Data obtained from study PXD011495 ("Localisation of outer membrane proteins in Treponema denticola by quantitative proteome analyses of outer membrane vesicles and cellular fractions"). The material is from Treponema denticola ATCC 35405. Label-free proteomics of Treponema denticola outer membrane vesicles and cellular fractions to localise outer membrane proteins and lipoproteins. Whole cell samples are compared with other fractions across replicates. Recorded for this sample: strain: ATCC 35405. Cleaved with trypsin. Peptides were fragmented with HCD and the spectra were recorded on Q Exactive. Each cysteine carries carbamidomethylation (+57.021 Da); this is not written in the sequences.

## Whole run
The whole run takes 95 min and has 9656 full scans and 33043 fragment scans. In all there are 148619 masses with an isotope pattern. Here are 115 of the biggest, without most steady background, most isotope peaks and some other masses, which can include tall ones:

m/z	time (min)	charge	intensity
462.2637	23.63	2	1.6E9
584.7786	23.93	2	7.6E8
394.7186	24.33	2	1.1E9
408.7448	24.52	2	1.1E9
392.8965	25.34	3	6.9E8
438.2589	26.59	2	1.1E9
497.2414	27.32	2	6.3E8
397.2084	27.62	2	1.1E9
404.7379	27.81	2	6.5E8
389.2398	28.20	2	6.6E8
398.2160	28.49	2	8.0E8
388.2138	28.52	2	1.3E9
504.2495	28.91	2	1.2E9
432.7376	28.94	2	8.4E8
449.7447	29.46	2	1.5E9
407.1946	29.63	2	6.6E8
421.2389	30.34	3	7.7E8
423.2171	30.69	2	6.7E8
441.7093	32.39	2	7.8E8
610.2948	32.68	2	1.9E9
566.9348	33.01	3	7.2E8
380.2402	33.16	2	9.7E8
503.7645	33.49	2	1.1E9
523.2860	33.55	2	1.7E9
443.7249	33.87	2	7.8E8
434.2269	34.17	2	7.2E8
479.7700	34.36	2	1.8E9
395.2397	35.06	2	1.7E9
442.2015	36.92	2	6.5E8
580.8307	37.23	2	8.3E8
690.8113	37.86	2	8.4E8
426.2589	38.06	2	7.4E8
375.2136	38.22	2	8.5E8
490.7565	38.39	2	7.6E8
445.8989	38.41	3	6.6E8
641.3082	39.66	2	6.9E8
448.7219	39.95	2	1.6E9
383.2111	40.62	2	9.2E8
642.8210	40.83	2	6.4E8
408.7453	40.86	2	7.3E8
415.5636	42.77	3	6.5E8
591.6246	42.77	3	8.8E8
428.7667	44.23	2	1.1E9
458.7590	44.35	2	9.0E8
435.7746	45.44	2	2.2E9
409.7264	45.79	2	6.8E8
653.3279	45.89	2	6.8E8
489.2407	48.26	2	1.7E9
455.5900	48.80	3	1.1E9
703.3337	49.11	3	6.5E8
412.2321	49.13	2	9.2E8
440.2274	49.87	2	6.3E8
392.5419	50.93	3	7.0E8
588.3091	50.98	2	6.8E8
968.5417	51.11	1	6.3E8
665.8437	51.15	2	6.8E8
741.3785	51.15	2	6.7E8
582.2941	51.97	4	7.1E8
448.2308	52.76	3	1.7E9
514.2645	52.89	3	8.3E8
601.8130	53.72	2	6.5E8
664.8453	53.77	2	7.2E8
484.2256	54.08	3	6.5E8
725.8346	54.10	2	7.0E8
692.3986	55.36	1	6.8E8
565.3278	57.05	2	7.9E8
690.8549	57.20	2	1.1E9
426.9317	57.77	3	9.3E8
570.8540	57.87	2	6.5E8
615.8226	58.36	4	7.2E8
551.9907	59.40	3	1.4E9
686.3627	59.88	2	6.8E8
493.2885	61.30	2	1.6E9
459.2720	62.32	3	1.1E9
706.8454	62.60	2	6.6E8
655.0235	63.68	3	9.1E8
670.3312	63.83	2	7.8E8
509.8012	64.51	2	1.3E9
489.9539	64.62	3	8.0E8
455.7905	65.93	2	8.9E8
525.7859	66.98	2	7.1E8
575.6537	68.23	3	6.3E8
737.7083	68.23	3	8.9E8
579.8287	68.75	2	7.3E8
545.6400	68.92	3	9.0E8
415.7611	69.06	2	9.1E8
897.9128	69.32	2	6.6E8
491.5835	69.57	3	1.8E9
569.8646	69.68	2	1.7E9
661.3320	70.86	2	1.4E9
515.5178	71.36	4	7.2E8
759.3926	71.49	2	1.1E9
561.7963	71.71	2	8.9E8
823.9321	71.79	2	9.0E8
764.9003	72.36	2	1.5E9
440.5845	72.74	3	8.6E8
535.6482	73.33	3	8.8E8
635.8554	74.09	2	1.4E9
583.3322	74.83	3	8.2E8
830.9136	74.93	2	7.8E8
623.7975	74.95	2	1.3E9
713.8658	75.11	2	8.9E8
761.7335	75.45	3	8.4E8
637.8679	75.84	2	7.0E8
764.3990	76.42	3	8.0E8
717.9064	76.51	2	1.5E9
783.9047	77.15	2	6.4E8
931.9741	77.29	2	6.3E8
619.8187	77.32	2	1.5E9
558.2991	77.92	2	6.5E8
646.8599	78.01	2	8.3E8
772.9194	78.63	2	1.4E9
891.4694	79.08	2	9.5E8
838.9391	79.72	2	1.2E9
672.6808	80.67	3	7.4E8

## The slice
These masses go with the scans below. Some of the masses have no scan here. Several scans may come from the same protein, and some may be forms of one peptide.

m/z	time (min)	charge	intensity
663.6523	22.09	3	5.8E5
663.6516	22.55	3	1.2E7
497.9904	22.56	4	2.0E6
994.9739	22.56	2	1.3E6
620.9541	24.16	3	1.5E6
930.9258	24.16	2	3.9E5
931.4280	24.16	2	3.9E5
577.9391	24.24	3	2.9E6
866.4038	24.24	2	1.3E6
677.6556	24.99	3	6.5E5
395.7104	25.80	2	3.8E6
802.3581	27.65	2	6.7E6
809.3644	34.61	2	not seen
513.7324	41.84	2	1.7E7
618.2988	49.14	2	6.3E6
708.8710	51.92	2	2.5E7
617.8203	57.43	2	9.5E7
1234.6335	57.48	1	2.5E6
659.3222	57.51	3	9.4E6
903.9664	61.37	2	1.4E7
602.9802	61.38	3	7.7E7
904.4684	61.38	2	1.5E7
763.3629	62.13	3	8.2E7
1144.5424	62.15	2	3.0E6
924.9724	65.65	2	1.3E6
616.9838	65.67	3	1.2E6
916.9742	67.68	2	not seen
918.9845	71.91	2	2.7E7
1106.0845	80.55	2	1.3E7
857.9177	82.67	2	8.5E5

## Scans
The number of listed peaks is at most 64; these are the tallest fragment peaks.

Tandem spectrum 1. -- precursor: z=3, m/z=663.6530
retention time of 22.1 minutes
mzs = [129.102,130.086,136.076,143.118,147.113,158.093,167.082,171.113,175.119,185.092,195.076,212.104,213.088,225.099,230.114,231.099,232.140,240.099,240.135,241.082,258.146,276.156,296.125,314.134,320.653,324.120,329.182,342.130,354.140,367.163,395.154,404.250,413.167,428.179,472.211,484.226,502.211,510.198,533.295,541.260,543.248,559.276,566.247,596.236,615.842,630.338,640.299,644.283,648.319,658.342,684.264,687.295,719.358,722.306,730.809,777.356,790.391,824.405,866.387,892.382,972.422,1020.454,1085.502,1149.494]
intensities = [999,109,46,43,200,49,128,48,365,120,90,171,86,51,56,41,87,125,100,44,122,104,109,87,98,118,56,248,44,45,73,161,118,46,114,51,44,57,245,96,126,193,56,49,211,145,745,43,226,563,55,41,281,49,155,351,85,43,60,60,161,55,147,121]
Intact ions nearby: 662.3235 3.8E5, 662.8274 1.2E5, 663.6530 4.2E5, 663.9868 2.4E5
What it could be:
* KAETEVPSENNAADEKEK, very strong, 99%
From: Peptidyl-prolyl cis-trans isomerase (TDE_2287, Q73KD1)
Fragment ions: y1 +K 147.113, y2 +E 276.156, y3 +K 404.250, y4 +E 533.295, y5 +D 648.319, y6 +A 719.358, y7 +A 790.391, b3 +KAE 329.182, b5 +TE 559.276, b6 +V 658.342, b10 1085.502, y1-H2O 129.102, y1-NH3 130.086, y2-H2O 258.146, b5-H2O 541.260, b8-H2O 824.405, int(PSE-H2O) 296.125, int(PSE) 314.134, int(PSEN) 428.179, int(DEKE) 502.211

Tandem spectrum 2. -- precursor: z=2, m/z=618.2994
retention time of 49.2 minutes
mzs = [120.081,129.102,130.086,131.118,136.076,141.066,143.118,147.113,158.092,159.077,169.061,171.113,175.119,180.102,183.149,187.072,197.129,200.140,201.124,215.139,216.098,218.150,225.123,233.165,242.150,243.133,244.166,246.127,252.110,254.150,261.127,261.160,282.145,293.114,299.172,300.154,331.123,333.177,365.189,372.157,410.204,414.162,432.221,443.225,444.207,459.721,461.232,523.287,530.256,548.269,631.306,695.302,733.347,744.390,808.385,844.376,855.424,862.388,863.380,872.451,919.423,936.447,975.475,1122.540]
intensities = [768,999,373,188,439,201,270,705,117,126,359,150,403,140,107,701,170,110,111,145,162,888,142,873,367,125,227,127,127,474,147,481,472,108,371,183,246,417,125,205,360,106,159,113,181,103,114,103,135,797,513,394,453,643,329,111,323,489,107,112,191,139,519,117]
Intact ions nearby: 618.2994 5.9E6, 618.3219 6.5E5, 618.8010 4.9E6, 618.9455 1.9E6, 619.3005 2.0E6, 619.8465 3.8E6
What it could be:
* EGLQLM[+15.9949]SQDAK, very strong, 99%
From: Peptidyl-prolyl cis-trans isomerase (TDE_2287, Q73KD1)
Fragment ions: y1 +K 147.113, y2 +A 218.150, y3 +D 333.177, y4 +Q 461.232, y5 +S 548.269, y6 +M[+15.9949] 695.302, y7 +L 808.385, y8 +Q 936.447, b2 +EG 187.072, b3 +L 300.154, y1-H2O 129.102, y1-NH3 130.086, y2-H2O 200.140, y2-NH3 201.124, y4-H2O 443.225, y4-NH3 444.207, y5-H2O 530.256, y6-CH4SO 631.306, y7-CH4SO 744.390, y8-CH4SO 872.451, y8-NH3 919.423, y8-H2O 2+ 459.721, b2-H2O 169.061, b3-H2O 282.145, b4-H2O 410.204, b5-H2O 523.287, a2 159.077, int(GLQ) 299.172, int(SQD) 331.123

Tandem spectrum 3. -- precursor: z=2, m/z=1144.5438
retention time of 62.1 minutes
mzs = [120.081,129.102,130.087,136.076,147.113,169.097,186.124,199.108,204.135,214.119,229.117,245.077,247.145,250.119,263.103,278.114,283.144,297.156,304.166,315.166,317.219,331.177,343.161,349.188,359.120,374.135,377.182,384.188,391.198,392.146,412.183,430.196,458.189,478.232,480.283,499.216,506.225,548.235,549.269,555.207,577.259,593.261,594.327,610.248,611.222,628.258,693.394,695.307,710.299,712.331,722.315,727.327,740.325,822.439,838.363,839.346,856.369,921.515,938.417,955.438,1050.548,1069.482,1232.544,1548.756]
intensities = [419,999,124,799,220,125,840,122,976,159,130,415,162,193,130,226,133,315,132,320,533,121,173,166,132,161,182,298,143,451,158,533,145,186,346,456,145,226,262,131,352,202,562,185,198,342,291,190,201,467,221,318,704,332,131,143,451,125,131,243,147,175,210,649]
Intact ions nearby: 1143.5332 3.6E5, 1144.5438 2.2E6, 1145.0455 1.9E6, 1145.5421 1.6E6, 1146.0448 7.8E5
What it could be:
* GKEDFYPTANDEVEVNYIGK, very strong, 99%
From: Peptidyl-prolyl cis-trans isomerase (TDE_2287, Q73KD1)
Fragment ions: y1 +K 147.113, y2 +G 204.135, y3 +I 317.219, y4 +Y 480.283, y5 +N 594.327, y6 +V 693.394, y7 +E 822.439, y9 +EV 1050.548, y14 1548.756, b2 +GK 186.124, b3 +E 315.166, b4 +D 430.196, b5 +F 577.259, b6 +Y 740.325, y1-H2O 129.102, y1-NH3 130.087, b2-NH3 169.097, b3-H2O 297.156, b4-H2O 412.183, b6-H2O 722.315, a5 549.269, a6 712.331, int(PT) 199.108, int(VN) 214.119, int(EV) 229.117, int(ED) 245.077, int(NY-CO) 250.119, int(DF) 263.103, int(NY) 278.114, int(EVN) 343.161, int(NDE) 359.120, int(EDF-H2O) 374.135, int(VNY) 377.182, int(PTAN) 384.188, int(NYI) 391.198, int(EDF) 392.146, int(NDEV) 458.189, int(PTAND) 499.216, int(EVNY) 506.225, int(EDFY) 555.207, int(PTANDE) 628.258, F immonium 120.081, Y immonium 136.076

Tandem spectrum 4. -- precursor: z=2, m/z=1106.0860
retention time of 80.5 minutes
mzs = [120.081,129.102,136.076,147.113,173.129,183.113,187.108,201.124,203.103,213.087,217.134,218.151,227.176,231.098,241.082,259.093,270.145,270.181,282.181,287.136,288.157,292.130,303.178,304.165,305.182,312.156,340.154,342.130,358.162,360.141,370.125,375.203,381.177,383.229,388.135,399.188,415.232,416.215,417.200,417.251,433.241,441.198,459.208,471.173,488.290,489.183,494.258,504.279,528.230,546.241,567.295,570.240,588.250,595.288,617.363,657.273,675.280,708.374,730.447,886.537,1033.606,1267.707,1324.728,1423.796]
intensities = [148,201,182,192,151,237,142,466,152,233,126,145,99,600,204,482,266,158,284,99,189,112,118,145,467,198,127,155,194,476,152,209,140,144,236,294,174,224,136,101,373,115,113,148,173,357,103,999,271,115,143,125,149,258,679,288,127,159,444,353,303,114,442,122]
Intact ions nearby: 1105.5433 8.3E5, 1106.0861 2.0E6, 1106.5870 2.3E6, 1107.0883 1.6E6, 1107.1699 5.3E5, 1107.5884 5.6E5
What it could be:
* ISVTEEEVGYAFGVIIAQSAK, very strong, 99%
From: Peptidyl-prolyl cis-trans isomerase (TDE_2287, Q73KD1)
Fragment ions: y1 +K 147.113, y2 +A 218.151, y3 +S 305.182, y4 +Q 433.241, y5 +A 504.279, y6 +I 617.363, y7 +I 730.447, y9 +GV 886.537, y10 +F 1033.606, y12 +YA 1267.707, y13 +G 1324.728, y14 +V 1423.796, b2 +IS 201.124, y1-H2O 129.102, y3-NH3 288.157, y4-H2O 415.232, y4-NH3 416.215, b2-H2O 183.113, b3-H2O 282.181, b4-H2O 383.229, a2 173.129, int(SV) 187.108, int(TE-CO) 203.103, int(TE-H2O) 213.087, int(II) 227.176, int(TE) 231.098, int(EE-H2O) 241.082, int(EE) 259.093, int(GVI) 270.181, int(AQS) 287.136, int(GYA) 292.130, int(FGV) 304.165, int(TEE-H2O) 342.130, int(EEV) 358.162, int(TEE) 360.141, int(EEE-H2O) 370.125, int(AFGV) 375.203, int(EEE) 388.135, int(SVTE) 417.200, int(FGVI) 417.251, int(VTEE) 459.208, int(TEEE) 489.183, F immonium 120.081, Y immonium 136.076

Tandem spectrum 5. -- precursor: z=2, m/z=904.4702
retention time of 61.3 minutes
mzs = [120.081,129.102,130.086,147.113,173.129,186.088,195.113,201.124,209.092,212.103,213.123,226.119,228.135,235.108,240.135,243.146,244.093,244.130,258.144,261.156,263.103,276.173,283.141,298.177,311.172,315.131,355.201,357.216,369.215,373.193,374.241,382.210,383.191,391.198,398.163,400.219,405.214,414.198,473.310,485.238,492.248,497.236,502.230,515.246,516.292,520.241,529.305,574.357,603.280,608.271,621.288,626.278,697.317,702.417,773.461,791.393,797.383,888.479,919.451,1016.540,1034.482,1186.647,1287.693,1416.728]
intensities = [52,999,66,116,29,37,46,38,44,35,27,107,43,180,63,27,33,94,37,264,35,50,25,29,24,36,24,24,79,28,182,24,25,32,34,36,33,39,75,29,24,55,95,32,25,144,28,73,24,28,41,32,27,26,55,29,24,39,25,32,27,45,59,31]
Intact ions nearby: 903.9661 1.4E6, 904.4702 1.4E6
What it could be:
* DFKETGLQDAQTVLNK selected as M+1, very strong, 99%
From: Peptidyl-prolyl cis-trans isomerase (TDE_2287, Q73KD1)
Fragment ions: y1 +K 147.113, y2 +N 261.156, y3 +L 374.241, y4 +V 473.310, y5 +T 574.357, y6 +Q 702.417, y8 +DA 888.479, y9 +Q 1016.540, y11 +GL 1186.647, y12 +T 1287.693, y13 +E 1416.728, b2 +DF 263.103, b3 +K 391.198, b4 +E 520.241, b5 +T 621.288, b7 +GL 791.393, b8 +Q 919.451, b9 +D 1034.482, y1-H2O 129.102, y1-NH3 130.086, y2-H2O 243.146, y2-NH3 244.130, y3-NH3 357.216, b4-H2O 502.230, b5-H2O 603.280, a2 235.108, a4 492.248, int(TV-CO) 173.129, int(TV) 201.124, int(LN) 228.135, int(KE-H2O) 240.135, int(QD) 244.093, int(KE) 258.144, int(FK) 276.173, int(QDA) 315.131, int(TGLQ) 400.219, int(FKE) 405.214, int(GLQD) 414.198, F immonium 120.081

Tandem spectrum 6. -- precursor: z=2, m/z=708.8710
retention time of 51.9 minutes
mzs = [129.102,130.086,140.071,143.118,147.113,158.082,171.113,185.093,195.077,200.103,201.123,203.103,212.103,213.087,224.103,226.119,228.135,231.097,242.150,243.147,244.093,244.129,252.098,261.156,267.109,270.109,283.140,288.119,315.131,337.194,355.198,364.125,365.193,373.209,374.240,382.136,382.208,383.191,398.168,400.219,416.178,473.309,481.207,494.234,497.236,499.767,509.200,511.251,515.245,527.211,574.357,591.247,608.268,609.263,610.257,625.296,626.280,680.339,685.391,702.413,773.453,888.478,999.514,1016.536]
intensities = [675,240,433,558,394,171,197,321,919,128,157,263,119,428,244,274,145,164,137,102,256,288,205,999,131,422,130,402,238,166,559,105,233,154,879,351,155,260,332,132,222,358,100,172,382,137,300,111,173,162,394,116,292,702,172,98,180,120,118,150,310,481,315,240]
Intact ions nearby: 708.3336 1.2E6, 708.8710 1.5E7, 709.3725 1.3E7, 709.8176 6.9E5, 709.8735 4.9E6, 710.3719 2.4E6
What it could be:
* ETGLQDAQTVLNK, very strong, 99%
From: Peptidyl-prolyl cis-trans isomerase (TDE_2287, Q73KD1)
Fragment ions: y1 +K 147.113, y2 +N 261.156, y3 +L 374.240, y4 +V 473.309, y5 +T 574.357, y6 +Q 702.413, y7 +A 773.453, y8 +D 888.478, y9 +Q 1016.536, b2 +ET 231.097, b3 +G 288.119, y1-H2O 129.102, y1-NH3 130.086, y2-H2O 243.147, y2-NH3 244.129, y6-NH3 685.391, y9-NH3 999.514, y9-H2O 2+ 499.767, b2-H2O 213.087, b3-H2O 270.109, b4-H2O 383.191, b5-H2O 511.251, b6-H2O 626.280, a2 203.103, int(GL-CO) 143.118, int(GL) 171.113, int(AQ) 200.103, int(TV) 201.123, int(LN) 228.135, int(LQ) 242.150, int(QD) 244.093, int(QDA) 315.131, int(TGLQ) 400.219, int(DAQT) 416.178

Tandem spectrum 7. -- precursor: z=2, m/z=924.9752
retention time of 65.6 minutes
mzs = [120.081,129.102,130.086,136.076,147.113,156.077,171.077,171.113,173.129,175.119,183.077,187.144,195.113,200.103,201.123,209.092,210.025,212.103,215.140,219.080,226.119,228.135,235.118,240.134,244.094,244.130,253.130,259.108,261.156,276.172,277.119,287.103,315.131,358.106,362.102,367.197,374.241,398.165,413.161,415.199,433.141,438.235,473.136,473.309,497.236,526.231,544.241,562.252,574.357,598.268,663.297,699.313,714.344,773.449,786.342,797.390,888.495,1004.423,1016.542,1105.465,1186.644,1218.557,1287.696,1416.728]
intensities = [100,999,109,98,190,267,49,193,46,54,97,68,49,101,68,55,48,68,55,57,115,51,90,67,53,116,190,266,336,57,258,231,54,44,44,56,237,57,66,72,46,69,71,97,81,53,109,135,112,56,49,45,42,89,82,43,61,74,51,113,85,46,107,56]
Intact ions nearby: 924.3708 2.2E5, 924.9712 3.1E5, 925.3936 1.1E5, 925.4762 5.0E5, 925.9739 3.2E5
Relative to scan 6, the neutral mass is about 432.21 Da heavier. Recurring here: scan 6's y1, y2, y3, y4, y5, y7 and y9. Shifted by that mass: that scan's b2 to 663.297 (b5 here).
What it could be:
* [+42.0106]-DFKETGLQDAQTVLNK, strong, 85%
* other, very weak, 15%
From: Peptidyl-prolyl cis-trans isomerase (TDE_2287, Q73KD1)
Fragment ions: y1 +K 147.113, y2 +N 261.156, y3 +L 374.241, y4 +V 473.309, y5 +T 574.357, y7 +AQ 773.449, y9 +QD 1016.542, y11 +GL 1186.644, y12 +T 1287.696, y13 +E 1416.728, b4 562.252, b5 +T 663.297, y1-H2O 129.102, y1-NH3 130.086, y2-NH3 244.130, b2-H2O 287.103, b3-H2O 415.199, b4-H2O 544.241, a2 277.119, int(QDA) 315.131, F immonium 120.081

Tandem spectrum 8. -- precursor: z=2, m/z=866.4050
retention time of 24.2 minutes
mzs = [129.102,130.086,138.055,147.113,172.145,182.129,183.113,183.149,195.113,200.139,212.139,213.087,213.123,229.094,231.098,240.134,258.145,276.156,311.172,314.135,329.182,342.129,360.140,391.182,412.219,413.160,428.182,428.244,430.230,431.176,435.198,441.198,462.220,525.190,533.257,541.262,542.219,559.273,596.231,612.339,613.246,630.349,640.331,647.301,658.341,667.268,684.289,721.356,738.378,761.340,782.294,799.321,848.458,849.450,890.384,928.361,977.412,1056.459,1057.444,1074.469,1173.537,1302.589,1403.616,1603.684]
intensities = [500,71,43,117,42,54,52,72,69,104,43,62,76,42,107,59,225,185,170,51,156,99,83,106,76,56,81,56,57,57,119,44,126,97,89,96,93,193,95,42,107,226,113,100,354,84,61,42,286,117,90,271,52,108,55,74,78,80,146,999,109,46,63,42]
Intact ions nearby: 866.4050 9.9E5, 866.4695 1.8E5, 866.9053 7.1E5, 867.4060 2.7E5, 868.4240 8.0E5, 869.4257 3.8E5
Relative to scan 1, this peptide measures about 257.14 Da lighter. Recurring here: scan 1's b3, b5, b6, y1 and y2. Moved by the same mass: that scan's y5 to 391.182 (y3 here), y6 to 462.220 (y4 here), y7 to 533.257 (y5 here).
What it could be:
* KAETEVPSENNAADEK, very strong, 99%
From: Peptidyl-prolyl cis-trans isomerase (TDE_2287, Q73KD1)
Fragment ions: y1 +K 147.113, y2 +E 276.156, y3 +D 391.182, y4 +A 462.220, y5 +A 533.257, y6 +N 647.301, y7 +N 761.340, y8 +E 890.384, y9 +S 977.412, y10 +P 1074.469, y11 +V 1173.537, y12 +E 1302.589, y13 +T 1403.616, b2 +KA 200.139, b3 +E 329.182, b4 +T 430.230, b5 +E 559.273, b6 +V 658.341, y1-H2O 129.102, y1-NH3 130.086, y2-H2O 258.145, y10-H2O 1056.459, y10-NH3 1057.444, b2-H2O 182.129, b2-NH3 183.113, b3-H2O 311.172, b4-H2O 412.219, b5-H2O 541.262, b6-H2O 640.331, a2 172.145, a6 630.349, int(ET-H2O) 213.087, int(NN) 229.094, int(ET) 231.098, int(PSE) 314.135, int(ETE-H2O) 342.129, int(ETE) 360.140, int(AETE) 431.176, int(PSENN) 542.219

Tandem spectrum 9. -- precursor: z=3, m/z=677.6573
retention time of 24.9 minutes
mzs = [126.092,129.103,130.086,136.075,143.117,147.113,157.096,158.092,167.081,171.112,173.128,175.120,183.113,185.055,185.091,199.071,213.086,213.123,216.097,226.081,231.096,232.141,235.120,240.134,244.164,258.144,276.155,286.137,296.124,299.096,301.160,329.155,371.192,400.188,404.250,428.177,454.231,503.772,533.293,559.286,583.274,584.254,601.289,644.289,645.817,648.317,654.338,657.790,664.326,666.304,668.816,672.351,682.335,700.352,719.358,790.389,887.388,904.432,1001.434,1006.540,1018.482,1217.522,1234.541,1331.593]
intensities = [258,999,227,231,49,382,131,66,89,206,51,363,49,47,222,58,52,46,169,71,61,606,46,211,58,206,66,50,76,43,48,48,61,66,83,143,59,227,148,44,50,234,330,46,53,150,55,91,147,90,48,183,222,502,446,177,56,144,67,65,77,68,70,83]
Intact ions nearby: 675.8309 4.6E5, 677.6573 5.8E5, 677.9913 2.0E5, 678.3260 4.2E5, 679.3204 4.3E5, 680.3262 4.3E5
Relative to scan 1, the neutral mass is about 42.01 Da heavier. Recurring here: that scan's y1, y2, y3, y4, y5, y6 and y7. Moved by the same mass: that scan's b3 to 371.192, b5 to 601.289, b6 to 700.352.
What it could be:
* [+42.0106]-KAETEVPSENNAADEKEK, strong, 90%
From: Peptidyl-prolyl cis-trans isomerase (TDE_2287, Q73KD1)
Fragment ions: y1 +K 147.113, y2 +E 276.155, y3 +K 404.250, y4 +E 533.293, y5 +D 648.317, y6 +A 719.358, y7 +A 790.389, y8 +N 904.432, y9 +N 1018.482, y11 +SE 1234.541, y12 +P 1331.593, y12 2+ 666.304, b1 +[+42.0106]-K 171.112, b3 +AE 371.192, b5 +TE 601.289, b6 +V 700.352, y1-H2O 129.103, y1-NH3 130.086, y2-H2O 258.144, y9-NH3 1001.434, y11-NH3 1217.522, y12-NH3 2+ 657.790, b4-H2O 454.231, b5-H2O 583.274, b5-NH3 584.254, b6-H2O 682.335, a1 143.117, int(PS-CO) 157.096, int(PS-H2O) 167.081, int(PS) 185.091, int(ET-H2O) 213.086, int(ET) 231.096, int(PSEN) 428.177

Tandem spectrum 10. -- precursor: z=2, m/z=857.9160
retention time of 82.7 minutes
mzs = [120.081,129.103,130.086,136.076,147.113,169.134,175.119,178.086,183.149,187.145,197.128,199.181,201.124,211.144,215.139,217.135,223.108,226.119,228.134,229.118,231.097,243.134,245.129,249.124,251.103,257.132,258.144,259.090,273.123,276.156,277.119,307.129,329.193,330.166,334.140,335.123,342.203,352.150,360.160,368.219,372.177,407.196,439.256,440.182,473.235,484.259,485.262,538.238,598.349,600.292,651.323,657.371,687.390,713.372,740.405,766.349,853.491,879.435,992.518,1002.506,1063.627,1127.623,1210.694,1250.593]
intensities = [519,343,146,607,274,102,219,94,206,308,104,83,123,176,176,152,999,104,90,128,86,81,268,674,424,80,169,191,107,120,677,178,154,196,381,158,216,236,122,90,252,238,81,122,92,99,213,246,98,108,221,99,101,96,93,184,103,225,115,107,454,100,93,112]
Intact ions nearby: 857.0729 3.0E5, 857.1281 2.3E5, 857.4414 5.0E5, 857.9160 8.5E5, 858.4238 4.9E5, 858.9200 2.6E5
What it could be: unassigned

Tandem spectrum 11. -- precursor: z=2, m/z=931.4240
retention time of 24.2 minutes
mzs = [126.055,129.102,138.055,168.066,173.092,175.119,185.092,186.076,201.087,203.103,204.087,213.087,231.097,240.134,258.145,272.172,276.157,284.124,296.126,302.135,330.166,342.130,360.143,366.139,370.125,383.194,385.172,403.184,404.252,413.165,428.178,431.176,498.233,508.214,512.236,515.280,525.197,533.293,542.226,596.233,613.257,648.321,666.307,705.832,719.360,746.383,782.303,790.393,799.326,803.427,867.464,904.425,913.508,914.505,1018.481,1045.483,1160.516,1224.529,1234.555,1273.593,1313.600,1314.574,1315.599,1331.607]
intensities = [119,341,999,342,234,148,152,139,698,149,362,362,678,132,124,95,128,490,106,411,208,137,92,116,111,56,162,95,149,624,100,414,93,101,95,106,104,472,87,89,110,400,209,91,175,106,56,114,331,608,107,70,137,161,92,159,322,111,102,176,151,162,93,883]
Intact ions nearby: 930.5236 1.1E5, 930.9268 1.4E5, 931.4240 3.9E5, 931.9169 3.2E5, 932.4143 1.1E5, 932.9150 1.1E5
What it could be:
* AETEVPSENNAADEKEK selected as M+1, strong, 90%
From: Peptidyl-prolyl cis-trans isomerase (TDE_2287, Q73KD1)
Fragment ions: y2 +EK 276.157, y3 +K 404.252, y4 +E 533.293, y5 +D 648.321, y6 +A 719.360, y7 +A 790.393, y9 +NN 1018.481, y11 +SE 1234.555, y12 +P 1331.607, y12 2+ 666.307, b2 +AE 201.087, b3 +T 302.135, b4 +E 431.176, y1-H2O 129.102, y2-H2O 258.145, y4-H2O 515.280, y12-H2O 1313.600, y12-NH3 1314.574, b3-H2O 284.124, b4-H2O 413.165, b5-H2O 512.236, a2 173.092, a4 403.184, int(PS) 185.092, int(ET-CO) 203.103, int(ET-H2O) 213.087, int(ET) 231.097, int(TEV) 330.166, int(ETE-H2O) 342.130, int(ETE) 360.143, int(PSEN) 428.178, int(PSENNA) 613.257

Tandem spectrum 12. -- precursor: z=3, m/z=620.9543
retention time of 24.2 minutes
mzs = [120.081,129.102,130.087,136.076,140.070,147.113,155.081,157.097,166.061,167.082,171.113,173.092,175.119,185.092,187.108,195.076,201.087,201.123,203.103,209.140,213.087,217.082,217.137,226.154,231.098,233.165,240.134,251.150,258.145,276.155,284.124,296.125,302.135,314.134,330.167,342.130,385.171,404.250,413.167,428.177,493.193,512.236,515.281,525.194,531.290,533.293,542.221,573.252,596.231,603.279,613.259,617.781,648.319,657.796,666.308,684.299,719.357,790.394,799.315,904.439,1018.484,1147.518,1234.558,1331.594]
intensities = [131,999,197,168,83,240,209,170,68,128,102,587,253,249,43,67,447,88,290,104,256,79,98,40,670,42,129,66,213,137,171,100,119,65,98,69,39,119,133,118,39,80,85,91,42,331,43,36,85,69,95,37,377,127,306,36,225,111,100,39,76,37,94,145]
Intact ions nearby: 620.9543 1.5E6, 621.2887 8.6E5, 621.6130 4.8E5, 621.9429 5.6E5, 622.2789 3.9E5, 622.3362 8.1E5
Compared with scan 1, this peptide measures about 128.10 Da lighter. Shared peaks include that scan's y1, y2, y3, y4, y5, y6 and y7. Moved by the same mass: that scan's b3 to 201.087 (b2 here).
What it could be:
* AETEVPSENNAADEKEK, very strong, 99%
From: Peptidyl-prolyl cis-trans isomerase (TDE_2287, Q73KD1)
Fragment ions: y1 +K 147.113, y2 +E 276.155, y3 +K 404.250, y4 +E 533.293, y5 +D 648.319, y6 +A 719.357, y7 +A 790.394, y8 +N 904.439, y9 +N 1018.484, y10 +E 1147.518, y11 +S 1234.558, y11 2+ 617.781, y12 2+ +P 666.308, b2 +AE 201.087, b3 +T 302.135, y1-H2O 129.102, y1-NH3 130.087, y2-H2O 258.145, y4-H2O 515.281, y12-NH3 2+ 657.796, b3-H2O 284.124, b4-H2O 413.167, b5-H2O 512.236, a2 173.092, int(PS-CO) 157.097, int(PS-H2O) 167.082, int(PS) 185.092, int(ET-CO) 203.103, int(ET-H2O) 213.087, int(SE) 217.082, int(ET) 231.098, int(PSE-H2O) 296.125, int(PSE) 314.134, int(TEV) 330.167, int(PSEN) 428.177, int(PSENN) 542.221, int(PSENNA) 613.259

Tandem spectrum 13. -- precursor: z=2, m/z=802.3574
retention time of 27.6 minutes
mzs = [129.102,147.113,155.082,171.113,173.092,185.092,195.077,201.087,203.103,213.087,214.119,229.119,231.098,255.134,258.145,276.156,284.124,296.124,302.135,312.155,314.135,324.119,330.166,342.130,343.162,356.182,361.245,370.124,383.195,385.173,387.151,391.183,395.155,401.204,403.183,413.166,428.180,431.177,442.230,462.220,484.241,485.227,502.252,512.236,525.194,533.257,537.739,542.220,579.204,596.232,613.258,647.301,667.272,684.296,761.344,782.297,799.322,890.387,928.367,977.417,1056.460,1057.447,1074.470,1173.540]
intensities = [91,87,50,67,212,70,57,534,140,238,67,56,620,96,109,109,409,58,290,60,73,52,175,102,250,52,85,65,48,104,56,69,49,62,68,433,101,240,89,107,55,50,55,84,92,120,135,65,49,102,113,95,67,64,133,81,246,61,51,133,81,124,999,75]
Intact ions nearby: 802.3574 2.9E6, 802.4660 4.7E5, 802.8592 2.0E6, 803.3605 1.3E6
Compared with scan 8, this peptide measures about 128.10 Da lighter. Shared peaks include that scan's y4, y5, y6, y7, y8, y9, y10 and y11. Shifted by that mass: scan 8's b3 to 201.087 (b2 here), b4 to 302.135 (b3 here), b5 to 431.177 (b4 here).
What it could be:
* AETEVPSENNAADEK, very strong, 99%
From: Peptidyl-prolyl cis-trans isomerase (TDE_2287, Q73KD1)
Fragment ions: y1 +K 147.113, y2 +E 276.156, y3 +D 391.183, y4 +A 462.220, y5 +A 533.257, y6 +N 647.301, y7 +N 761.344, y8 +E 890.387, y9 +S 977.417, y10 +P 1074.470, y10 2+ 537.739, y11 +V 1173.540, b2 +AE 201.087, b3 +T 302.135, b4 +E 431.177, y1-H2O 129.102, y2-H2O 258.145, y10-H2O 1056.460, y10-NH3 1057.447, b3-H2O 284.124, b4-H2O 413.166, b5-H2O 512.236, a2 173.092, a4 403.183, int(PS) 185.092, int(ET-CO) 203.103, int(ET-H2O) 213.087, int(EV) 229.119, int(ET) 231.098, int(PSE-H2O) 296.124, int(TEV-H2O) 312.155, int(PSE) 314.135, int(TEV) 330.166, int(AADE) 387.151, int(PSEN) 428.180, int(PSENN) 542.220, int(PSENNA) 613.258

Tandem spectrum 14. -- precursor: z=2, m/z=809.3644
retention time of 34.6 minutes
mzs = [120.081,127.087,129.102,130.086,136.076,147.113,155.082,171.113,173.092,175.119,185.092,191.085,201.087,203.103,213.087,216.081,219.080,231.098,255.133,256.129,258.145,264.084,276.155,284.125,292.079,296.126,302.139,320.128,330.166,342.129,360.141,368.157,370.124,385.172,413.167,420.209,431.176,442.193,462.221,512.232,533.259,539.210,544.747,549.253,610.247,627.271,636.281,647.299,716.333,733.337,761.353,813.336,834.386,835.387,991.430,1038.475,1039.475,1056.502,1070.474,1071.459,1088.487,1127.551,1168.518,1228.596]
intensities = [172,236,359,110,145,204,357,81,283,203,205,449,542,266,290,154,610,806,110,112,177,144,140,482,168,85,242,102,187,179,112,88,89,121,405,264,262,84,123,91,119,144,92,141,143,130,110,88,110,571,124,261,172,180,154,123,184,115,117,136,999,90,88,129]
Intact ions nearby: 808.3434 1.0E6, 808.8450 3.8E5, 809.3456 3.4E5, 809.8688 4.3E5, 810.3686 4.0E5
Relative to scan 13, this peptide measures about 14.01 Da heavier. Shared peaks include scan 13's b3, b4, y1, y2, y4, y5, y6 and y7. Shifted by that mass, divided by the ion's charge: that scan's y9 to 991.430, y10 to 1088.487, y10 2+ to 544.747.
What it could be:
* AETEVPSE[+14.0157]NNAADEK, strong, 85%
* other, very weak, 15%
From: Peptidyl-prolyl cis-trans isomerase (TDE_2287, Q73KD1)
Fragment ions: y1 +K 147.113, y2 +E 276.155, y4 +AD 462.221, y5 +A 533.259, y6 +N 647.299, y7 +N 761.353, y9 +SE[+14.0157] 991.430, y10 +P 1088.487, y10 2+ 544.747, b2 +AE 201.087, b3 +T 302.139, b4 +E 431.176, y1-H2O 129.102, y1-NH3 130.086, y2-H2O 258.145, y10-H2O 1070.474, y10-NH3 1071.459, b3-H2O 284.125, b4-H2O 413.167, b5-H2O 512.232, a2 173.092, int(TEV) 330.166, int(ETE-H2O) 342.129, int(ETE) 360.141, int(PSE[+14.0157]N) 442.193, int(PSE[+14.0157]NNA) 627.271

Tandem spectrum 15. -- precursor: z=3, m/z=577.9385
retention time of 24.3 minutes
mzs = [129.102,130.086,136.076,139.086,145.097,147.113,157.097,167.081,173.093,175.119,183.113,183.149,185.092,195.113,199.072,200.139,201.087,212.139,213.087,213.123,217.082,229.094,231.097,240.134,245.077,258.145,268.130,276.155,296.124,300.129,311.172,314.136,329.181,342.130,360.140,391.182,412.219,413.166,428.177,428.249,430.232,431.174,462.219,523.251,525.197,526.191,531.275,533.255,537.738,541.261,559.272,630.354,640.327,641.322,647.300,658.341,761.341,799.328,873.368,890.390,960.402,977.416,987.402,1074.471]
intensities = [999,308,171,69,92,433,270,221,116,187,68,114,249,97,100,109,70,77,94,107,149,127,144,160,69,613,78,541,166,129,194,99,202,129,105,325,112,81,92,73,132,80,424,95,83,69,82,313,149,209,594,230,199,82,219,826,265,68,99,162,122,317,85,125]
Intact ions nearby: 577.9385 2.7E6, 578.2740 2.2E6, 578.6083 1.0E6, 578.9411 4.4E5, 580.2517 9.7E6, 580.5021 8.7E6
Same neutral mass as scan 8, at another charge and at about the same time. Shared peaks include that scan's y3, y4, y5, y6, y7, y8, y9 and y10.
What it could be:
* KAETEVPSENNAADEK, very strong, 99%
From: Peptidyl-prolyl cis-trans isomerase (TDE_2287, Q73KD1)
Fragment ions: y1 +K 147.113, y2 +E 276.155, y3 +D 391.182, y4 +A 462.219, y5 +A 533.255, y6 +N 647.300, y7 +N 761.341, y8 +E 890.390, y9 +S 977.416, y10 +P 1074.471, y10 2+ 537.738, b2 +KA 200.139, b3 +E 329.181, b4 +T 430.232, b5 +E 559.272, b6 +V 658.341, y1-H2O 129.102, y1-NH3 130.086, y2-H2O 258.145, b2-NH3 183.113, b3-H2O 311.172, b4-H2O 412.219, b5-H2O 541.261, b6-H2O 640.327, a5 531.275, int(PS-CO) 157.097, int(PS-H2O) 167.081, int(AE-CO) 173.093, int(PS) 185.092, int(SE-H2O) 199.072, int(AE) 201.087, int(ET-H2O) 213.087, int(SE) 217.082, int(NN) 229.094, int(ET) 231.097, int(DE) 245.077, int(PSE-H2O) 296.124, int(NNA) 300.129, int(PSE) 314.136, int(ETE-H2O) 342.130, int(ETE) 360.140, int(PSEN) 428.177, int(AETE) 431.174

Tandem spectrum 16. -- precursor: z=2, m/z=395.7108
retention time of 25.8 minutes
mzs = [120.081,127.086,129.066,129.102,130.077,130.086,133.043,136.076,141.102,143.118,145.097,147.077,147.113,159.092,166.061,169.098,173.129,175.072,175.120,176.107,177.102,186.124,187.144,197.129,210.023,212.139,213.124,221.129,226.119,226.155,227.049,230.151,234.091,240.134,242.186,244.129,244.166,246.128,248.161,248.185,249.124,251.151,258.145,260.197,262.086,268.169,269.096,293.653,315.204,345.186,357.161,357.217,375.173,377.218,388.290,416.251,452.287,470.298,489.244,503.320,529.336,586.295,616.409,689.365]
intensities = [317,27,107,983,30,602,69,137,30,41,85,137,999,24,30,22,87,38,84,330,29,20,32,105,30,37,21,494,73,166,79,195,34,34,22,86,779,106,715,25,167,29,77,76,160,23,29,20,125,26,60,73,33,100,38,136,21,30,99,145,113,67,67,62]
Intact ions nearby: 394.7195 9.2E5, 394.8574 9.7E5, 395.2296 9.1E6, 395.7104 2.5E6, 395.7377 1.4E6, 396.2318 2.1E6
What it could be:
* TCITAPK, very strong, 99%
From: Uncharacterized protein (TDE_0959, Q73P40)
Fragment ions: y1 +K 147.113, y2 +P 244.166, y3 +A 315.204, y4 +T 416.251, y5 +I 529.336, y6 +C 689.365, y6 2+ 345.186, b2 +TC 262.086, b3 +I 375.173, y1-H2O 129.102, y1-NH3 130.086, y2-H2O 226.155, b3-H2O 357.161, a2 234.091, C(cam) immonium 133.043

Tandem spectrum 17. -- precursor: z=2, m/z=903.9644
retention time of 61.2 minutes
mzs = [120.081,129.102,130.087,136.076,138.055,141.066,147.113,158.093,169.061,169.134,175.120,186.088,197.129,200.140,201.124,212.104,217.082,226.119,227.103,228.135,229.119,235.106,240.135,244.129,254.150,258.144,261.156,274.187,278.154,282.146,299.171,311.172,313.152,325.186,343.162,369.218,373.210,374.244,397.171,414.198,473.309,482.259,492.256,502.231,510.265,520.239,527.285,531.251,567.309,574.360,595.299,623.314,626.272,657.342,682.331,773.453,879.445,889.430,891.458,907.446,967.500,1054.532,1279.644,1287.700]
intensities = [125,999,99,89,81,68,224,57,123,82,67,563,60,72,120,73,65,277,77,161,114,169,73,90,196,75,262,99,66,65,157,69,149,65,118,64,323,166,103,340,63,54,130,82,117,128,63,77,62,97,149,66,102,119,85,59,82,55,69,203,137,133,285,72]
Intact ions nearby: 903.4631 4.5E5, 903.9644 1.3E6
Relative to scan 7, this peptide measures about 42.02 Da lighter. The peaks in common include scan 7's y1, y2, y3, y4, y5, y7 and y12. Moved by the same mass: that scan's b4 to 520.239.
What it could be:
* DFKETGLQDAQTVLNK, strong, 90%
From: Peptidyl-prolyl cis-trans isomerase (TDE_2287, Q73KD1)
Fragment ions: y1 +K 147.113, y2 +N 261.156, y3 +L 374.244, y4 +V 473.309, y5 +T 574.360, y7 +AQ 773.453, y12 1287.700, b4 520.239, y1-H2O 129.102, y1-NH3 130.087, y2-NH3 244.129, b4-H2O 502.231, a2 235.106, F immonium 120.081
Further peaks fit a co-eluting peptide: ANLDLPQSPNVFHPEK/2 at m/z 903.46, with b2 186.088, b3 299.171, y3 373.210, b4 414.198, y4 510.265, b5 527.285, y8 967.500, y9 1054.532, y11 1279.644

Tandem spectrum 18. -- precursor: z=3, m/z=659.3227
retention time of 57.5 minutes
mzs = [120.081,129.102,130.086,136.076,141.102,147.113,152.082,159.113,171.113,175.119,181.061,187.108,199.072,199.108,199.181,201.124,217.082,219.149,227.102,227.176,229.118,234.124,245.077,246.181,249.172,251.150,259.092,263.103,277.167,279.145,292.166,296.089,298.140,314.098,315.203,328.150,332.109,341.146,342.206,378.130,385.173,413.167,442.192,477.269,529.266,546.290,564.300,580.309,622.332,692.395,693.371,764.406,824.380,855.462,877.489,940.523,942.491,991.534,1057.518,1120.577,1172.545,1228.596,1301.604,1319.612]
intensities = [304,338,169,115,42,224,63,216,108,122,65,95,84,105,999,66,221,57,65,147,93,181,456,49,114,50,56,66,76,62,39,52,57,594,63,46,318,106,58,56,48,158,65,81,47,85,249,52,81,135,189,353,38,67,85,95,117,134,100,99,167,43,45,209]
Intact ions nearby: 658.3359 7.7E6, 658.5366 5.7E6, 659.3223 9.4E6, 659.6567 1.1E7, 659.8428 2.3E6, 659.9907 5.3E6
What it could be:
* LIDESVFDDSYKSGSSVK, very strong, 99%
From: Peptidyl-prolyl cis-trans isomerase (TDE_2287, Q73KD1)
Fragment ions: y1 +K 147.113, y2 +V 246.181, y5 +GSS 477.269, y6 +S 564.300, y7 +K 692.395, y8 +Y 855.462, y9 +S 942.491, y10 +D 1057.518, y10 2+ 529.266, y11 +D 1172.545, y12 +F 1319.612, b2 +LI 227.176, b3 +D 342.206, y1-H2O 129.102, y1-NH3 130.086, y3-H2O 315.203, y6-H2O 546.290, y12-H2O 1301.604, a2 199.181, int(DES-H2O) 314.098, int(DES) 332.109, int(FDD) 378.130, F immonium 120.081, Y immonium 136.076

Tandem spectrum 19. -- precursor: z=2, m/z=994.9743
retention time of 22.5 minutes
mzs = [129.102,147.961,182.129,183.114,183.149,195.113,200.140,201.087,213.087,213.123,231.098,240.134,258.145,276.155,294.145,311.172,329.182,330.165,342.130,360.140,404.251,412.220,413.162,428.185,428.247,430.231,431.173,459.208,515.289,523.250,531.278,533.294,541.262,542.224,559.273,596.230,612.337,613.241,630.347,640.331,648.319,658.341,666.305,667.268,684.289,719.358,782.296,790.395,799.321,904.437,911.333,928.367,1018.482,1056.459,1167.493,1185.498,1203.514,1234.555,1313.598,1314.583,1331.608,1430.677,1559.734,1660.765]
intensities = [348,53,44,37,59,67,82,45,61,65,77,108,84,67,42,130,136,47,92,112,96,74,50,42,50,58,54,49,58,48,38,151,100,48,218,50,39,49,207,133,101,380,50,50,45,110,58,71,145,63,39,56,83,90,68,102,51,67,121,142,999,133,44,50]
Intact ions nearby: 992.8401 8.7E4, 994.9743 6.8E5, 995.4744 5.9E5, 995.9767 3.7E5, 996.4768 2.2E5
Same neutral mass as scan 1, in a different charge state and at about the same time. Shared peaks include scan 1's b5, b6, y2, y3, y4, y5, y6 and y7.
What it could be:
* KAETEVPSENNAADEKEK, very strong, 99%
From: Peptidyl-prolyl cis-trans isomerase (TDE_2287, Q73KD1)
Fragment ions: y2 +EK 276.155, y3 +K 404.251, y4 +E 533.294, y5 +D 648.319, y6 +A 719.358, y7 +A 790.395, y8 +N 904.437, y9 +N 1018.482, y11 +SE 1234.555, y12 +P 1331.608, y12 2+ 666.305, y13 +V 1430.677, y15 +TE 1660.765, b2 +KA 200.140, b3 +E 329.182, b4 +T 430.231, b5 +E 559.273, b6 +V 658.341, y1-H2O 129.102, y2-H2O 258.145, y12-H2O 1313.598, y12-NH3 1314.583, b2-H2O 182.129, b2-NH3 183.114, b3-H2O 311.172, b4-H2O 412.220, b5-H2O 541.262, b6-H2O 640.331, a5 531.278, a6 630.347, int(AE) 201.087, int(ET-H2O) 213.087, int(ET) 231.098, int(TEV) 330.165, int(ETE-H2O) 342.130, int(ETE) 360.140, int(ETEV) 459.208, int(PSENN) 542.224

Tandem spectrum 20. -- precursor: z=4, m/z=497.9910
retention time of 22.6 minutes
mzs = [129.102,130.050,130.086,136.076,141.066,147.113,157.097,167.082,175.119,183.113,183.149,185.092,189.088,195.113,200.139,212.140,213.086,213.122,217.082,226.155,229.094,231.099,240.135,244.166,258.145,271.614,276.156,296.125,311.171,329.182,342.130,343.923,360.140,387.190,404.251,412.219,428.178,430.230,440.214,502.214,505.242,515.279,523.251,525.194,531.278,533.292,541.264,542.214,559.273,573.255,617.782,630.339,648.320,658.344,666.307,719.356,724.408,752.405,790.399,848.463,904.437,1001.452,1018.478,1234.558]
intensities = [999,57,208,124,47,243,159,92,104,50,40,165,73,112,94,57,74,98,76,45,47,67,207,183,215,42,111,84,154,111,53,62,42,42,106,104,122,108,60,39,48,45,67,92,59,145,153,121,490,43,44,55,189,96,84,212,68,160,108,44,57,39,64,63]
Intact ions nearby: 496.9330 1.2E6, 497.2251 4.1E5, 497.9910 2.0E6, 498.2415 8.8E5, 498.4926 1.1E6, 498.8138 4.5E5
The same neutral mass as scan 19, in a different charge state and at about the same time. Shared peaks include that scan's y4, y5, y6, y7, y8, y9, y11 and y12 2+.
What it could be:
* KAETEVPSENNAADEKEK, very strong, 99%
From: Peptidyl-prolyl cis-trans isomerase (TDE_2287, Q73KD1)
Fragment ions: y1 +K 147.113, y2 +E 276.156, y3 +K 404.251, y4 +E 533.292, y5 +D 648.320, y6 +A 719.356, y7 +A 790.399, y8 +N 904.437, y9 +N 1018.478, y11 +SE 1234.558, y11 2+ 617.782, y12 2+ +P 666.307, b2 +KA 200.139, b3 +E 329.182, b4 +T 430.230, b5 +E 559.273, b6 +V 658.344, y1-H2O 129.102, y1-NH3 130.086, y2-H2O 258.145, y4-H2O 515.279, y7-NH3 2+ 387.190, y9-NH3 1001.452, b2-NH3 183.113, b3-H2O 311.171, b4-H2O 412.219, b5-H2O 541.264, a5 531.278, int(PS-CO) 157.097, int(PS-H2O) 167.082, int(PS) 185.092, int(SE-CO) 189.088, int(ET-H2O) 213.086, int(SE) 217.082, int(NN) 229.094, int(ET) 231.099, int(ETE-H2O) 342.130, int(ETE) 360.140, int(PSEN) 428.178, int(DEKE) 502.214

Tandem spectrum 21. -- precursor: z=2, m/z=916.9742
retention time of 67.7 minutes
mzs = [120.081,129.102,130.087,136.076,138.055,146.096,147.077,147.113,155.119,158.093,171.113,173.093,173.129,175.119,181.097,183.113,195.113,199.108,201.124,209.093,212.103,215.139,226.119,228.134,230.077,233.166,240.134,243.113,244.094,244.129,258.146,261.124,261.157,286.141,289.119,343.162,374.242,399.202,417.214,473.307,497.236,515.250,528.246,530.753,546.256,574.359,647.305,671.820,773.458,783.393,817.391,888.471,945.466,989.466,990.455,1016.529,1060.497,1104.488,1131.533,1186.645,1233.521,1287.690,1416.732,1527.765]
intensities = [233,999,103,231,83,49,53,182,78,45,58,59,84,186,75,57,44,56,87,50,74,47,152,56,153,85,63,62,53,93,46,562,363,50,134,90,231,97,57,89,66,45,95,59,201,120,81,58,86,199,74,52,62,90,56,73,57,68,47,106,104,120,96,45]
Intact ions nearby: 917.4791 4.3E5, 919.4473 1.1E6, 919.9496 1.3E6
Relative to scan 17, this peptide measures about 26.02 Da heavier. The peaks in common include scan 17's y1, y2, y3, y4, y5, y7 and y12. Moved by the same mass: scan 17's b4 to 546.256.
What it could be:
* [+26.0157]-DFKETGLQDAQTVLNK, moderate, 80%
* other, very weak, 20%
From: Peptidyl-prolyl cis-trans isomerase (TDE_2287, Q73KD1), if the peptide is right
Fragment ions: y1 +K 147.113, y2 +N 261.157, y3 +L 374.242, y4 +V 473.307, y5 +T 574.359, y7 +AQ 773.458, y8 +D 888.471, y9 +Q 1016.529, y11 +GL 1186.645, y12 +T 1287.690, y13 +E 1416.732, b2 +[+26.0157]-DF 289.119, b3 +K 417.214, b4 +E 546.256, b5 +T 647.305, b8 +GLQ 945.466, b9 +D 1060.497, b9 2+ 530.753, b10 +A 1131.533, y1-H2O 129.102, y1-NH3 130.087, y2-NH3 244.129, b3-H2O 399.202, b4-H2O 528.246, b12-H2O 2+ 671.820, a2 261.124, int(GL) 171.113, int(TV-CO) 173.129, int(TV-H2O) 183.113, int(TV) 201.124, int(LN) 228.134, int(KE-H2O) 240.134, int(QD) 244.094, int(KE) 258.146, F immonium 120.081

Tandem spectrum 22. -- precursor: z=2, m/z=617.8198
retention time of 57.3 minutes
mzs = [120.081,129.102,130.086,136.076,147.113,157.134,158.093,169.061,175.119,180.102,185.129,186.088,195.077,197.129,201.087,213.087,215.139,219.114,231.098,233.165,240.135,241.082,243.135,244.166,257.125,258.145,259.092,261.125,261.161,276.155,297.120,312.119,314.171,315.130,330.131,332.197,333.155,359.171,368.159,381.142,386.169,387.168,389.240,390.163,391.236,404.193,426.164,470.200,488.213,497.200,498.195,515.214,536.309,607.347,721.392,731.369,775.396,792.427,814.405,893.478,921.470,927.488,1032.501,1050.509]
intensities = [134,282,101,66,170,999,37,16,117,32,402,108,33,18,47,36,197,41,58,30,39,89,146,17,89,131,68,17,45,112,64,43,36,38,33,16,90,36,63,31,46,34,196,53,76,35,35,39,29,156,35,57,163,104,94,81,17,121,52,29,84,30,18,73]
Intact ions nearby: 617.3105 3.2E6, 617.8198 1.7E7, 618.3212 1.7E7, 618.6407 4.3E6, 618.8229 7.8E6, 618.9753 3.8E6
What it could be:
* ALEEANAFLEK, very strong, 99%
From: Peptidyl-prolyl cis-trans isomerase (TDE_2287, Q73KD1)
Fragment ions: y1 +K 147.113, y2 +E 276.155, y3 +L 389.240, y4 +F 536.309, y5 +A 607.347, y6 +N 721.392, y7 +A 792.427, y8 +E 921.470, y9 +E 1050.509, b2 +AL 185.129, b3 +E 314.171, y1-H2O 129.102, y1-NH3 130.086, y2-H2O 258.145, y7-NH3 775.396, y9-H2O 1032.501, a2 157.134, int(AN-CO) 158.093, int(AN) 186.088, int(EA) 201.087, int(LE-CO) 215.139, int(AF) 219.114, int(EE-CO) 231.098, int(FL-CO) 233.165, int(EE-H2O) 241.082, int(LE) 243.135, int(ANA) 257.125, int(EE) 259.092, int(FL) 261.161, int(EAN-H2O) 297.120, int(EEA-H2O) 312.119, int(EAN) 315.130, int(EEA) 330.131, int(AFL) 332.197, int(NAF) 333.155, int(EANA) 386.169, int(ANAF) 404.193, F immonium 120.081

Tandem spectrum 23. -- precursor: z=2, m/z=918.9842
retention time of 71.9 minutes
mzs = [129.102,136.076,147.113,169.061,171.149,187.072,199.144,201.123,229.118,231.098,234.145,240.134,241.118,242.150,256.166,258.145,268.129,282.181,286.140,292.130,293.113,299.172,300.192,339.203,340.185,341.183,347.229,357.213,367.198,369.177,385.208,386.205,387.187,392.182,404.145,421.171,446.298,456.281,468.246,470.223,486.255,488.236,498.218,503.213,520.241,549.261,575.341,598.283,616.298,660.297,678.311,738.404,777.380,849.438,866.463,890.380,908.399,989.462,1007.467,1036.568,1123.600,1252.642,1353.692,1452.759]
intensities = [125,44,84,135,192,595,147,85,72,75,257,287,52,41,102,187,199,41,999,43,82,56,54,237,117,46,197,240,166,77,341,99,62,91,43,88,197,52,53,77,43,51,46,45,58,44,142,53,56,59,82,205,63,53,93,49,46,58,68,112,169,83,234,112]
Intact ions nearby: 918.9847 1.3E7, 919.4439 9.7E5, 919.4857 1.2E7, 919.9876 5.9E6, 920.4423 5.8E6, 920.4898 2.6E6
What it could be:
* EGVVVTESGLQYEVLSK, very strong, 99%
From: Peptidyl-prolyl cis-trans isomerase (TDE_2287, Q73KD1)
Fragment ions: y1 +K 147.113, y2 +S 234.145, y3 +L 347.229, y4 +V 446.298, y5 +E 575.341, y6 +Y 738.404, y7 +Q 866.463, y9 +GL 1036.568, y10 +S 1123.600, y11 +E 1252.642, y12 +T 1353.692, y13 +V 1452.759, b2 +EG 187.072, b3 +V 286.140, b4 +V 385.208, y1-H2O 129.102, y7-NH3 849.438, b2-H2O 169.061, b3-H2O 268.129, b4-H2O 367.198, a3 258.145, a4 357.213, int(VV-CO) 171.149, int(VV) 199.144, int(VT) 201.123, int(EV) 229.118, int(TE) 231.098, int(LQ) 242.150, int(GVV) 256.166, int(VVT-H2O) 282.181, int(QY) 292.130, int(YE) 293.113, int(GLQ) 299.172, int(VVT) 300.192, int(SGLQ) 386.205, int(ESGL) 387.187, int(YEV) 392.182, int(QYE) 421.171, int(QYEV) 520.241, Y immonium 136.076

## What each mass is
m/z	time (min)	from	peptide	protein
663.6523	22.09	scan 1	KAETEVPSENNAADEKEK	Peptidyl-prolyl cis-trans isomerase (Q73KD1)
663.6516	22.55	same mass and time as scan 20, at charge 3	KAETEVPSENNAADEKEK	Peptidyl-prolyl cis-trans isomerase (Q73KD1)
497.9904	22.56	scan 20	KAETEVPSENNAADEKEK	Peptidyl-prolyl cis-trans isomerase (Q73KD1)
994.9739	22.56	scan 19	KAETEVPSENNAADEKEK	Peptidyl-prolyl cis-trans isomerase (Q73KD1)
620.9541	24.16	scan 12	AETEVPSENNAADEKEK	Peptidyl-prolyl cis-trans isomerase (Q73KD1)
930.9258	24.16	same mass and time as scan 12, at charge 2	AETEVPSENNAADEKEK	Peptidyl-prolyl cis-trans isomerase (Q73KD1)
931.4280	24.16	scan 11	AETEVPSENNAADEKEK selected as M+1	Peptidyl-prolyl cis-trans isomerase (Q73KD1)
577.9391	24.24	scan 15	KAETEVPSENNAADEK	Peptidyl-prolyl cis-trans isomerase (Q73KD1)
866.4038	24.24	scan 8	KAETEVPSENNAADEK	Peptidyl-prolyl cis-trans isomerase (Q73KD1)
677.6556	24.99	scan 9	[+42.0106]-KAETEVPSENNAADEKEK	Peptidyl-prolyl cis-trans isomerase (Q73KD1)
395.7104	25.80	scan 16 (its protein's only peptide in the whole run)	TCITAPK	Uncharacterized protein (Q73P40) (rests on one peptide)
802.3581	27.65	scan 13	AETEVPSENNAADEK	Peptidyl-prolyl cis-trans isomerase (Q73KD1)
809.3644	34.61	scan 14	AETEVPSE[+14.0157]NNAADEK	Peptidyl-prolyl cis-trans isomerase (Q73KD1)
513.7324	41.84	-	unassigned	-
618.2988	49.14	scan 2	EGLQLM[+15.9949]SQDAK	Peptidyl-prolyl cis-trans isomerase (Q73KD1)
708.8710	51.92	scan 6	ETGLQDAQTVLNK	Peptidyl-prolyl cis-trans isomerase (Q73KD1)
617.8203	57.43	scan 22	ALEEANAFLEK	Peptidyl-prolyl cis-trans isomerase (Q73KD1)
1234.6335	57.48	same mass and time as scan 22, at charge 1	ALEEANAFLEK	Peptidyl-prolyl cis-trans isomerase (Q73KD1)
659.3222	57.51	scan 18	LIDESVFDDSYKSGSSVK	Peptidyl-prolyl cis-trans isomerase (Q73KD1)
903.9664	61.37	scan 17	DFKETGLQDAQTVLNK	Peptidyl-prolyl cis-trans isomerase (Q73KD1)
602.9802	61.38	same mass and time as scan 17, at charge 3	DFKETGLQDAQTVLNK	Peptidyl-prolyl cis-trans isomerase (Q73KD1)
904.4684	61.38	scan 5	DFKETGLQDAQTVLNK selected as M+1	Peptidyl-prolyl cis-trans isomerase (Q73KD1)
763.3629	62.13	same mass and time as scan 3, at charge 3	GKEDFYPTANDEVEVNYIGK	Peptidyl-prolyl cis-trans isomerase (Q73KD1)
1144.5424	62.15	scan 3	GKEDFYPTANDEVEVNYIGK	Peptidyl-prolyl cis-trans isomerase (Q73KD1)
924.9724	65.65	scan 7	[+42.0106]-DFKETGLQDAQTVLNK	Peptidyl-prolyl cis-trans isomerase (Q73KD1)
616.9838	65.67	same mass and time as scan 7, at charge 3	[+42.0106]-DFKETGLQDAQTVLNK	Peptidyl-prolyl cis-trans isomerase (Q73KD1)
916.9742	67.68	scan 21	[+26.0157]-DFKETGLQDAQTVLNK (uncertain)	Peptidyl-prolyl cis-trans isomerase (Q73KD1), if the peptide is right
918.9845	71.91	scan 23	EGVVVTESGLQYEVLSK	Peptidyl-prolyl cis-trans isomerase (Q73KD1)
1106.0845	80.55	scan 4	ISVTEEEVGYAFGVIIAQSAK	Peptidyl-prolyl cis-trans isomerase (Q73KD1)
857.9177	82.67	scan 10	unassigned	-

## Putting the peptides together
- Scans 1, 2, 3, 4, 5, 6, 7, 8, 9, 11, 12, 13, 14, 15, 17, 18, 19, 20, 22 and 23: 12 peptides of Peptidyl-prolyl cis-trans isomerase (TDE_2287, Q73KD1). These scans cover residues 27-65, 87-102, 115-125, 130-184 and 196-206 of its 249 residues. Scan 21 may belong here too.